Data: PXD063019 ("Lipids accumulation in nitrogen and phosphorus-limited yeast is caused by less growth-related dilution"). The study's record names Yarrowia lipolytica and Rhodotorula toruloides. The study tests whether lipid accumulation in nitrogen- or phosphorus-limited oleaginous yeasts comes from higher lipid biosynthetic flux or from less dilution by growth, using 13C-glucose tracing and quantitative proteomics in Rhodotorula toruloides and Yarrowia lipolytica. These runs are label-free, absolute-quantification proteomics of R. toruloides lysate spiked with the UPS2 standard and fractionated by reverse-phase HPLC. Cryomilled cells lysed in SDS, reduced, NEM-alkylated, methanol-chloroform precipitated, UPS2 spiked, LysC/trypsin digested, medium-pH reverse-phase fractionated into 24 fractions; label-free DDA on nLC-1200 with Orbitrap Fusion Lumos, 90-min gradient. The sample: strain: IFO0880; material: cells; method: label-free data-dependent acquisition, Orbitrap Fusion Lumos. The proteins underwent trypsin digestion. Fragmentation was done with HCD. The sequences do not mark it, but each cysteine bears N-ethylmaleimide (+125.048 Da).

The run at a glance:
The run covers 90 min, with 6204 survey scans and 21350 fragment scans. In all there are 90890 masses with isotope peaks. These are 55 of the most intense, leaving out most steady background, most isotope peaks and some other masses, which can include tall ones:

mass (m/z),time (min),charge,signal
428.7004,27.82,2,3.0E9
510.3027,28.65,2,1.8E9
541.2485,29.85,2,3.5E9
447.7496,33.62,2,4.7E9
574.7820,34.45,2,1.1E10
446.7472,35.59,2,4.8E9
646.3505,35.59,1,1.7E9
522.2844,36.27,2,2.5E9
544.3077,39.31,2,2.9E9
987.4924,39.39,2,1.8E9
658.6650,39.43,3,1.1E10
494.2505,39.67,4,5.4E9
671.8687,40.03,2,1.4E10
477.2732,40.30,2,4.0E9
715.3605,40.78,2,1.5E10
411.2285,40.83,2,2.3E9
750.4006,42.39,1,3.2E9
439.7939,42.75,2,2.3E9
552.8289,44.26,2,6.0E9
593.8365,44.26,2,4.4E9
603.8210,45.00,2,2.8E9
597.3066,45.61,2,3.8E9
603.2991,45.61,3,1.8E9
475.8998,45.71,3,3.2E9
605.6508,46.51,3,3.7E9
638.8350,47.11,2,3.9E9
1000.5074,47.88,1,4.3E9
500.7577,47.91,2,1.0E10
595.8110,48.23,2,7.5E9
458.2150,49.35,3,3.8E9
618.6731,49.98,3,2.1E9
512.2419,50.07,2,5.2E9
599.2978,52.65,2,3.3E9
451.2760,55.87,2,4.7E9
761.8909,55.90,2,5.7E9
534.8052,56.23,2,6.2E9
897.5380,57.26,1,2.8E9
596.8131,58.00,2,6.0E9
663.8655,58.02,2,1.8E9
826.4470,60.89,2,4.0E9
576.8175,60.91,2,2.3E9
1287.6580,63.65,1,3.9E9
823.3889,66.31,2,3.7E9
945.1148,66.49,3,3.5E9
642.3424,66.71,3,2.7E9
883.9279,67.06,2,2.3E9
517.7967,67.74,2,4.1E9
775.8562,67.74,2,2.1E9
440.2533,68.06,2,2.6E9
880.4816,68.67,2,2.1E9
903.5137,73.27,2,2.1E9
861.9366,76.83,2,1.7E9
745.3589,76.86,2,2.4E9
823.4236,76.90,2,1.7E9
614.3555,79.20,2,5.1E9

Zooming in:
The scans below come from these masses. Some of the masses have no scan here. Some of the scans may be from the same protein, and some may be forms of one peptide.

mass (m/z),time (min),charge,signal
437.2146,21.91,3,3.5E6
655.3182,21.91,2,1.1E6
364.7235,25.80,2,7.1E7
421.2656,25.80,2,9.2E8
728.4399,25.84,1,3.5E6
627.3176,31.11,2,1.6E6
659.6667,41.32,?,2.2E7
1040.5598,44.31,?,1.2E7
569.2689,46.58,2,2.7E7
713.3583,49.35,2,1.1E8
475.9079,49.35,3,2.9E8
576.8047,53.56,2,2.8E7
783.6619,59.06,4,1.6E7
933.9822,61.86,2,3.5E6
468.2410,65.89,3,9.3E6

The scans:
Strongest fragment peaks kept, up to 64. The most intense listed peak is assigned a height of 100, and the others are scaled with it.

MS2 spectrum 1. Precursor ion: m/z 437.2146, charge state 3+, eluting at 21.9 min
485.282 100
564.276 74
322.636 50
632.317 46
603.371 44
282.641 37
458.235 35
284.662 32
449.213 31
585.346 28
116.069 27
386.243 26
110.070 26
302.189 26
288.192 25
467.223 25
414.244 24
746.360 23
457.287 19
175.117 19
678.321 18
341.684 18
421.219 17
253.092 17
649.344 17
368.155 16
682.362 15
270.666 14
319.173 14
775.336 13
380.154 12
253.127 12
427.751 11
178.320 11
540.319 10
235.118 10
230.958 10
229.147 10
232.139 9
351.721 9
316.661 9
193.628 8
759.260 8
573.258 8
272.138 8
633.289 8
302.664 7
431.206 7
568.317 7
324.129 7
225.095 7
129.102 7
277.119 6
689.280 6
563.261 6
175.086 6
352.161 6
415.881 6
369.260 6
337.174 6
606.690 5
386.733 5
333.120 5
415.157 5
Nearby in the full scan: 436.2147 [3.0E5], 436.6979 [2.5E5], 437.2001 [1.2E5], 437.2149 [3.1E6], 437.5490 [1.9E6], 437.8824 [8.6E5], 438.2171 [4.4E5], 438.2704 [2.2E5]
Assignments: y1 116.069, y2 253.127, y3 368.155, y4 467.223, y5 564.276, y5++ 282.641, y6 678.321, b4 414.244, b5 485.282, b6 632.317, b6++ 316.661, b7 746.360, y2-H2O 235.118, y4-H2O 449.213, b6-CH4SO 568.317, b7-CH4SO 682.362, a5 457.287, precursor-CH4SO+++ 415.881, precursor-H2O+++ 431.206, int(DH-CO) 225.095, int(DH) 253.092, int(AM[Oxidation]N) 333.120, int(VDH) 352.161, immonium H 110.070
Proposed peptides:
- TRGVAM[Oxidation]NPVDHP: 99%
From: 60S ribosomal protein L2 (FGENESH: predicted gene_1.22, A0A061BIG9)

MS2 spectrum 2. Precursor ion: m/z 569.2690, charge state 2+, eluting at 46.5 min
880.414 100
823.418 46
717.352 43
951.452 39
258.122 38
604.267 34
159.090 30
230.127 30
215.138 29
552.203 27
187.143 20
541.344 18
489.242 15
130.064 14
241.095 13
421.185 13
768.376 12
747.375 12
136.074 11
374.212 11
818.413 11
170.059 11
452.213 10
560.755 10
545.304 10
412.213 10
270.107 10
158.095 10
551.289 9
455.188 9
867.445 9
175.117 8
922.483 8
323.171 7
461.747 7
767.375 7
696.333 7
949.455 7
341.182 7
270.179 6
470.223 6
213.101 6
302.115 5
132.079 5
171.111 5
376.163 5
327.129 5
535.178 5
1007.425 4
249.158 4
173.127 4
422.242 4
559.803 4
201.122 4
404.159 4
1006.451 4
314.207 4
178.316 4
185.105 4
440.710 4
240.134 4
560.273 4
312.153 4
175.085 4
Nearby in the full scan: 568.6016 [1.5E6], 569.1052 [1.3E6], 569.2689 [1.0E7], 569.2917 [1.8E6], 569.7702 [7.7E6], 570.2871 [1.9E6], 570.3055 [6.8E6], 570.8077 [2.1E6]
Assignments: y1 175.117, y3 374.212, y4 489.242, y5 604.267, y6 717.352, y7 880.414, y7++ 440.710, y8 951.452, b2 258.122, b3 421.185, y1-NH3 158.095, a2 230.127, precursor-NH3++ 560.755, immonium Y 136.074, immonium W 159.090
Proposed peptides:
- WAYLDDAQR: 99%
From: Modifier of rudimentary (Mod(R)) protein-domain containing protein (FGENESH: predicted gene_1.737, A0A0K3CCI7)

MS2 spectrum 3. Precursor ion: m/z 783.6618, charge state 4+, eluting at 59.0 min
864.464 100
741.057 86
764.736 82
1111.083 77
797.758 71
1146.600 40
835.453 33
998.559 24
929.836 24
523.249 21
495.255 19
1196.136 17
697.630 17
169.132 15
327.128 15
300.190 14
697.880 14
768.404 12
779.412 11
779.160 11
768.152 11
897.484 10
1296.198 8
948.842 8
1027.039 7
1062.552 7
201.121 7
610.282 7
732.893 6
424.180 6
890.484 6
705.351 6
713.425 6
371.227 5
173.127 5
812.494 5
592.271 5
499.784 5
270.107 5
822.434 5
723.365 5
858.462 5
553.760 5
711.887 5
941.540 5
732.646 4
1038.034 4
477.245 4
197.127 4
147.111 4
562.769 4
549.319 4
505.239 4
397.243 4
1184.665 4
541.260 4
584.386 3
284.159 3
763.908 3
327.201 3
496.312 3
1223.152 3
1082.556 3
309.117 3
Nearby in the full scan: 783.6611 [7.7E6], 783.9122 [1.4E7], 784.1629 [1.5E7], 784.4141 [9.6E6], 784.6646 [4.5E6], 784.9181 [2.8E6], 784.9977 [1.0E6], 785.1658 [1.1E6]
Assignments: y1 147.111, y5 584.386, y6 713.425, y7 812.494, y8 941.540, y9 998.559, y9++ 499.784, y10++ 549.319, y11 1184.665, y15++ 763.908, y17++ 890.484, y20++ 1027.039, y21++ 1062.552, y22++ 1111.083, y22+++ 741.057, y23++ 1146.600, y23+++ 764.736, y24++ 1196.136, y24+++ 797.758, y25+++ 835.453, y26++ 1296.198, y26+++ 864.464, y27+++ 897.484, y28+++ 929.836, y29+++ 948.842, y29++++ 711.887, b6 541.260, b3-H2O 270.107, b4-H2O 327.128, b5-H2O 424.180, b6-H2O 523.249, b7-H2O 610.282, b8-H2O 723.365, b9-H2O 822.434, precursor-H2O++++ 779.160, precursor-NH3++++ 779.412, int(PV-CO) 169.132, int(SL-CO) 173.127, int(PV) 197.127, int(SL) 201.121, int(PVS) 284.159, int(VSL) 300.190, int(SLVA) 371.227, int(PVSL) 397.243, int(PVSLV) 496.312
Proposed peptides:
- EGTGPVSLVAPAGTDRPAAAESVGEVERPALK: 99%
From: BY PROTMAP: gi|472582136|gb|EMS19838.1| ubiquitin like superfamily protein [Rhodosporidium toruloides NP11] gi|647394271|emb|CDR35499.1| RHTO0S01e00716g1_1 [Rhodosporidium toruloides] (FGENESH: predicted gene_10.320, A0A0K3CLN9)

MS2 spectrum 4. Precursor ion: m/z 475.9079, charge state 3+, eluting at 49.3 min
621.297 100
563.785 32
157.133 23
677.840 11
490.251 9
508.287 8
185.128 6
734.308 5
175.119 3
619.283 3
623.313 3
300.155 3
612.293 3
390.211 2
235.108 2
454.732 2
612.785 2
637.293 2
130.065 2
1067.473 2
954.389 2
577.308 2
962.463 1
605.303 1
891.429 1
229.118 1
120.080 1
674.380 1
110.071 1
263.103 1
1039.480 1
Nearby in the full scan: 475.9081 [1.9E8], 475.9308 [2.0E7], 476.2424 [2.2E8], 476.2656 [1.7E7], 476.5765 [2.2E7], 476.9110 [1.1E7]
Assignments: y1 175.119, y4 508.287, y5 623.313, y6++ 390.211, y7++ 454.732, y8++ 490.251, y9++ 563.785, y10++ 621.297, y11++ 677.840, b2 185.128, b3 300.155, y7-NH3 891.429, y8-NH3 962.463, y10-H2O++ 612.293, y10-NH3++ 612.785, a2 157.133, int(LD) 229.118, int(DF-CO) 235.108, int(DF) 263.103, immonium F 120.080
Proposed peptides:
- ALDFAERN[Deamidated]GYIR: 99%
From: 60S ribosomal protein L2 (FGENESH: predicted gene_1.22, A0A061BIG9)

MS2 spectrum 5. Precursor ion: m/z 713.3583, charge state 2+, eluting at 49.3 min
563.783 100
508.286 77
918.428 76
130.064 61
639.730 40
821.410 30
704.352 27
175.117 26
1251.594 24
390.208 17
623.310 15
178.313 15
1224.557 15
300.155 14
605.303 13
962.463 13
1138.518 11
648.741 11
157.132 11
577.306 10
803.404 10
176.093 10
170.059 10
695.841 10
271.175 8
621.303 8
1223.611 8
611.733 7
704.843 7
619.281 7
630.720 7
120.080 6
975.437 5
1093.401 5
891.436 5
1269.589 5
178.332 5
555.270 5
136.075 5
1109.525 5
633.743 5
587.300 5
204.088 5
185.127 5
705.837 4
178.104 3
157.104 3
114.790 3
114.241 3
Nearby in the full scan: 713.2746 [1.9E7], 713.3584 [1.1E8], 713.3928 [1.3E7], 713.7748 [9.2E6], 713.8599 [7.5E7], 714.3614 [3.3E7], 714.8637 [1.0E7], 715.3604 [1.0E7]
The same neutral mass as scan 4, at another charge and at about the same time. The peaks in common include scan 4's b2, b3, y1, y4, y5, y6++, y9++ and y10++.
Assignments: y1 175.117, y4 508.286, y5 623.310, y6++ 390.208, y9++ 563.783, y10++ 621.303, b2 185.127, b3 300.155, b7 803.404, b8 918.428, b9 975.437, b10 1138.518, b11 1251.594, y2-NH3 271.175, y7-NH3 891.436, y8-NH3 962.463, y9-NH3 1109.525, y9-NH3++ 555.270, y10-NH3 1224.557, a2 157.132, precursor-H2O++ 704.352, precursor-NH3++ 704.843, immonium F 120.080, immonium Y 136.075
Proposed peptides:
- ALDFAERN[Deamidated]GYIR: 99%
From: 60S ribosomal protein L2 (FGENESH: predicted gene_1.22, A0A061BIG9)

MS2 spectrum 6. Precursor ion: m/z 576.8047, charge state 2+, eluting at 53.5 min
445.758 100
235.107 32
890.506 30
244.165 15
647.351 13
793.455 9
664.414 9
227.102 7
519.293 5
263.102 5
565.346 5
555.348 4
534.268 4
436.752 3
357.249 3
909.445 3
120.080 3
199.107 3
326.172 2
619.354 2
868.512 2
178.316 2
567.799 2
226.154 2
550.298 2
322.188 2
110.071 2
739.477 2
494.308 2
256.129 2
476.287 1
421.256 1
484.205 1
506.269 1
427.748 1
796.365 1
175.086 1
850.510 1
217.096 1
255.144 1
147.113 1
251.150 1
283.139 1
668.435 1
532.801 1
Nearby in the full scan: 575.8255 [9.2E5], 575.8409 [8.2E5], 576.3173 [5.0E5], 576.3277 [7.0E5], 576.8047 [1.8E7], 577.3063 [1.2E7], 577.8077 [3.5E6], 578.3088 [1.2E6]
Assignments: y1 147.113, y2 244.165, y3 357.249, y4 494.308, y5 565.346, y6 664.414, y7 793.455, y8 890.506, y8++ 445.758, y9++ 519.293, b2 263.102, b7 796.365, b8 909.445, y2-H2O 226.154, y8-H2O++ 436.752, a2 235.107, precursor-H2O++ 567.799, int(PE-CO) 199.107, int(PE) 227.102, int(HL) 251.150, int(AHL) 322.188, int(PEV) 326.172, int(VAHL) 421.256, int(PEVAH) 534.268, int(PEVAHL) 647.351, immonium H 110.071, immonium F 120.080
Proposed peptides:
- DFPEVAHLPK: 99%
From: Modifier of rudimentary (Mod(R)) protein-domain containing protein (FGENESH: predicted gene_1.737, A0A0K3CCI7)

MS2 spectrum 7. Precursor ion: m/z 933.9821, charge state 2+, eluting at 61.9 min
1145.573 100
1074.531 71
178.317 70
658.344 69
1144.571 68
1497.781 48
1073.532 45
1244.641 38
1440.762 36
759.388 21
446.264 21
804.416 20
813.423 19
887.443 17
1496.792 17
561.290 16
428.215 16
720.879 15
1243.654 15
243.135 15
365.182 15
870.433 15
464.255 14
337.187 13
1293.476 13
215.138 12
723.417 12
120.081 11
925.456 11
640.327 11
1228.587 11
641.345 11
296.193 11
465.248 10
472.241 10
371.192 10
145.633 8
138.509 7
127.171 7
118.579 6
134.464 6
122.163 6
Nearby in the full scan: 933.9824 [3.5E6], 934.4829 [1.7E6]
Assignments: y4 446.264, y5 561.290, y6 658.344, y7 759.388, y8 887.443, y9 1073.532, y10 1144.571, y11 1243.654, y14 1496.792, b2 243.135, b3 371.192, b4 428.215, b7 723.417, y6-H2O 640.327, y8-NH3 870.433, y15-NH3++ 804.416, a2 215.138
Proposed peptides:
- IEQGPVVAWQTPN[Deamidated]GIEK: 99%
From: ATP-dependent DNA helicase PIF1 (PIF1, A0A0K3C6U0)

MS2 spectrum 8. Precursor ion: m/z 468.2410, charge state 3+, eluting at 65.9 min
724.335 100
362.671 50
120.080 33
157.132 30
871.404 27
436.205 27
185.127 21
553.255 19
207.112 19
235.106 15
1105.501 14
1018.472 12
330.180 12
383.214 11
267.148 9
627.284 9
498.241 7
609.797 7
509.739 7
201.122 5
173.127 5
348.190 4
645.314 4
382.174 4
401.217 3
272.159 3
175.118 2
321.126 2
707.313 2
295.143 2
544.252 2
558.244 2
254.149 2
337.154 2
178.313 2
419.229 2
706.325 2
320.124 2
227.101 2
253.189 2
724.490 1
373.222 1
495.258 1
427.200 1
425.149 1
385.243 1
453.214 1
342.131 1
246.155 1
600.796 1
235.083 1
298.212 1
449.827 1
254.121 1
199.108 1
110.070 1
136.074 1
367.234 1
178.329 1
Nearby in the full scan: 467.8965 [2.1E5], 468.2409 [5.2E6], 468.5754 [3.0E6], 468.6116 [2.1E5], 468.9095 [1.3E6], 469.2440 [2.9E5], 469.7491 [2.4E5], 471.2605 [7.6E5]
Assignments: y1 175.118, y2 246.155, y3 383.214, y4 498.241, y5 627.284, y6 724.335, y6++ 362.671, y7 871.404, y7++ 436.205, y8 1018.472, y8++ 509.739, y9 1105.501, y9++ 553.255, y10++ 609.797, y11++ 645.314, b2 185.127, b3 298.212, b4 385.243, y6-H2O 706.325, y6-NH3 707.313, y7-H2O++ 427.200, y9-H2O++ 544.252, y10-H2O++ 600.796, b4-H2O 367.234, a2 157.132, int(IS-CO) 173.127, int(PE-CO) 199.108, int(IS) 201.122, int(SF-CO) 207.112, int(PE) 227.101, int(SF) 235.106, int(AIS-H2O) 254.149, int(FF-CO) 267.148, int(AIS) 272.159, int(FF) 295.143, int(ISF-H2O) 330.180, int(PED) 342.131, int(ISF) 348.190, int(SFF) 382.174, int(AISF) 419.229, int(ISFF) 495.258, immonium H 110.070, immonium F 120.080
Proposed peptides:
- LAISFFPEDHAR: 99%
From: BY PROTMAP: gi|342319821|gb|EGU11767.1| Proteophosphoglycan ppg4 [Rhodotorula glutinis ATCC 204091] (FGENESH: predicted gene_4.138, A0A0K3CH38)

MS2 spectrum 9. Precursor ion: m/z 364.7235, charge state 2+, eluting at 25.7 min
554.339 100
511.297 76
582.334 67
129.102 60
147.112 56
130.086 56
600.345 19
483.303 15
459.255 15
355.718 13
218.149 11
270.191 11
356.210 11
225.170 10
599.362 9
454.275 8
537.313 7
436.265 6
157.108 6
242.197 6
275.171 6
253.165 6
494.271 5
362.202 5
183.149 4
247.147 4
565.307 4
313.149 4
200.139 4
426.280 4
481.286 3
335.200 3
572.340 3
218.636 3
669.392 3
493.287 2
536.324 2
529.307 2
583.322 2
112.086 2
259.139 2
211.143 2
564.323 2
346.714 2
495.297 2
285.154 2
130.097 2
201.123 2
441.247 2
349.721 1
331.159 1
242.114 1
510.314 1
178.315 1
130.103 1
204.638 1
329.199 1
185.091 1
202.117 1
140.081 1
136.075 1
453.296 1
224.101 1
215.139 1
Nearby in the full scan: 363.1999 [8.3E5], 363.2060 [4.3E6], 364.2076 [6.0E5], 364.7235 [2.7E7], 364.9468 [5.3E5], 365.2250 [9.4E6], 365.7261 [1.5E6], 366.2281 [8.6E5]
Assignments: y1 147.112, y2 218.149, y3 275.171, y4 362.202, y5 459.255, y6 572.340, b2 270.191, b4 454.275, b5 511.297, b6 582.334, y1-H2O 129.102, y1-NH3 130.086, y2-H2O 200.139, y2-NH3 201.123, y5-H2O 441.247, b2-NH3 253.165, b4-H2O 436.265, b4-H2O++ 218.636, b5-H2O 493.287, b5-NH3 494.271, b5-H2O++ 247.147, b6-H2O 564.323, b6-NH3 565.307, a2 242.197, a4 426.280, a5 483.303, a6 554.339, precursor-H2O++ 355.718, precursor-NH3++ 356.210, int(LP-CO) 183.149, int(PS) 185.091, int(LP) 211.143, int(PSG-H2O) 224.101, int(PSG) 242.114, int(PSGA) 313.149, immonium R-NH3 112.086, y1-H2O iso1 130.103
Proposed peptides:
- RLPSGAK: 99%
From: 60S ribosomal protein L2 (FGENESH: predicted gene_1.22, A0A061BIG9)

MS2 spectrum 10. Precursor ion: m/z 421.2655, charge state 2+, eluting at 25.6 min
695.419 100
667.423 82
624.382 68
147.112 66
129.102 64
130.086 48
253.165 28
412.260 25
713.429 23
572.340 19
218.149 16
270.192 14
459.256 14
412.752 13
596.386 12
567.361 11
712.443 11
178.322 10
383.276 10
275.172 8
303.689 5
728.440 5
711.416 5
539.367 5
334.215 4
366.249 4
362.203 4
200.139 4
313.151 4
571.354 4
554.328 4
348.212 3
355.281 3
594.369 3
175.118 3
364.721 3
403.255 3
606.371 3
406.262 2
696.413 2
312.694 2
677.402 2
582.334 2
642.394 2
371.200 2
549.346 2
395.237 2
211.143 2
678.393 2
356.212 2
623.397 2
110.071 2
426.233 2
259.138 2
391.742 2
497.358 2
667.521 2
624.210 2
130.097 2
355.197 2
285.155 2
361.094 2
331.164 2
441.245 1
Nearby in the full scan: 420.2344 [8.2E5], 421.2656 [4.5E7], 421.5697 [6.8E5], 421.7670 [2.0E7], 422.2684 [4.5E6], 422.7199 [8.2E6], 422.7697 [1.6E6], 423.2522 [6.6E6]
Against scan 9, the neutral mass is about 113.08 Da heavier. The two peak together, so the shorter may have broken off the longer in the ion source. Recurring here: that scan's y1, y2, y3, y4, y5 and y6. Moved by the same mass: scan 9's b2 to 383.276 (b3 here), b4 to 567.361 (b5 here), b5 to 624.382 (b6 here), b6 to 695.419 (b7 here).
Assignments: y1 147.112, y2 218.149, y3 275.172, y4 362.203, y5 459.256, y6 572.340, y7 728.440, y7++ 364.721, b2 270.192, b3 383.276, b5 567.361, b6 624.382, b6++ 312.694, b7 695.419, b7++ 348.212, y1-H2O 129.102, y1-NH3 130.086, y2-H2O 200.139, y5-H2O 441.245, y6-H2O 554.328, y7-NH3 711.416, y7-NH3++ 356.212, b2-NH3 253.165, b3-NH3 366.249, b5-H2O 549.346, b6-H2O 606.371, b6-H2O++ 303.689, b7-H2O 677.402, b7-NH3 678.393, a3 355.281, a5 539.367, a6 596.386, a7 667.423, precursor-H2O++ 412.260, precursor-NH3++ 412.752, int(LP) 211.143, int(PSGA) 313.151, int(LPSG) 355.197
Proposed peptides:
- IRLPSGAK: 99%
From: 60S ribosomal protein L2 (FGENESH: predicted gene_1.22, A0A061BIG9)

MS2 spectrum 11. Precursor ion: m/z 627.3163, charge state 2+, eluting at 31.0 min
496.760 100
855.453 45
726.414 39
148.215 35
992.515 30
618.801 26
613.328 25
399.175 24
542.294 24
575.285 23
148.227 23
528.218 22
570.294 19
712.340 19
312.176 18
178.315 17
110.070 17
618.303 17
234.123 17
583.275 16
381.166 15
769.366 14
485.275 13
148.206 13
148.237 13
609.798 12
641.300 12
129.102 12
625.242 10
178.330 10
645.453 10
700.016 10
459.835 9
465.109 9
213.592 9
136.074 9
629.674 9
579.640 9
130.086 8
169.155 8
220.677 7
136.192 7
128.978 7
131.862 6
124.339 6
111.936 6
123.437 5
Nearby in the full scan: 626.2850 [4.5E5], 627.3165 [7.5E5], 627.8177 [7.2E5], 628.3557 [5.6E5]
Assignments: y5 485.275, y6 542.294, y7 613.328, y8 726.414, y9 855.453, y10 992.515, y10++ 496.760, y11++ 570.294, b3 399.175, b4 528.218, b5 641.300, b6 712.340, b7 769.366, y1-H2O 129.102, y1-NH3 130.086, b3-H2O 381.166, a2 234.123, precursor-H2O++ 618.303, precursor-NH3++ 618.801, immonium H 110.070
Proposed peptides:
- NFHELAGPPGSK: 99%
From: ATP-dependent DNA helicase PIF1 (PIF1, A0A0K3C6U0)

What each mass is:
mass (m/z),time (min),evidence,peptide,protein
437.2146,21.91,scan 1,TRGVAM[Oxidation]NPVDHP,60S ribosomal protein L2 (A0A061BIG9)
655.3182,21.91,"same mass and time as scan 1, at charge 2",TRGVAM[Oxidation]NPVDHP,60S ribosomal protein L2 (A0A061BIG9)
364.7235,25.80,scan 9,RLPSGAK,60S ribosomal protein L2 (A0A061BIG9)
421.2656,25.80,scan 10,IRLPSGAK,60S ribosomal protein L2 (A0A061BIG9)
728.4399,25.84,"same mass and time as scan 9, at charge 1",RLPSGAK,60S ribosomal protein L2 (A0A061BIG9)
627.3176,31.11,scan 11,NFHELAGPPGSK,PIF1
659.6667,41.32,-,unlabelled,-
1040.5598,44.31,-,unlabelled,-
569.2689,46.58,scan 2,WAYLDDAQR,Modifier of rudimentary (Mod(R)) protein-domain containing protein (A0A0K3CCI7)
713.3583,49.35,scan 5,ALDFAERN[Deamidated]GYIR,60S ribosomal protein L2 (A0A061BIG9)
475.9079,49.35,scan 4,ALDFAERN[Deamidated]GYIR,60S ribosomal protein L2 (A0A061BIG9)
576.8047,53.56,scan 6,DFPEVAHLPK,Modifier of rudimentary (Mod(R)) protein-domain containing protein (A0A0K3CCI7)
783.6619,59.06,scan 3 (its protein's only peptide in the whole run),EGTGPVSLVAPAGTDRPAAAESVGEVERPALK,BY PROTMAP: gi|472582136|gb|EMS19838.1| ubiquitin like superfamily protein [Rhodosporidium toruloides NP11] gi|647394271|emb|CDR35499.1| RHTO0S01e00716g1_1 [Rhodosporidium toruloides] (A0A0K3CLN9) (rests on one peptide)
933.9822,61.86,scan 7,IEQGPVVAWQTPN[Deamidated]GIEK,PIF1
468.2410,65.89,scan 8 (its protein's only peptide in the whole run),LAISFFPEDHAR,BY PROTMAP: gi|342319821|gb|EGU11767.1| Proteophosphoglycan ppg4 [Rhodotorula glutinis ATCC 204091] (A0A0K3CH38) (rests on one peptide)

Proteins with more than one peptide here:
- Scans 1, 4, 5, 9 and 10: 4 peptides of 60S ribosomal protein L2 (FGENESH: predicted gene_1.22, A0A061BIG9). These scans cover residues 30-41, 147-154 and 198-209 of its 254 residues.
- Scans 2 and 6: 2 peptides of Modifier of rudimentary (Mod(R)) protein-domain containing protein (FGENESH: predicted gene_1.737, A0A0K3CCI7). These scans cover residues 18-27 and 99-107 of its 180 residues.
- Scans 7 and 11: 2 peptides of ATP-dependent DNA helicase PIF1 (PIF1, A0A0K3C6U0). These scans cover residues 180-191 and 578-594 of its 681 residues.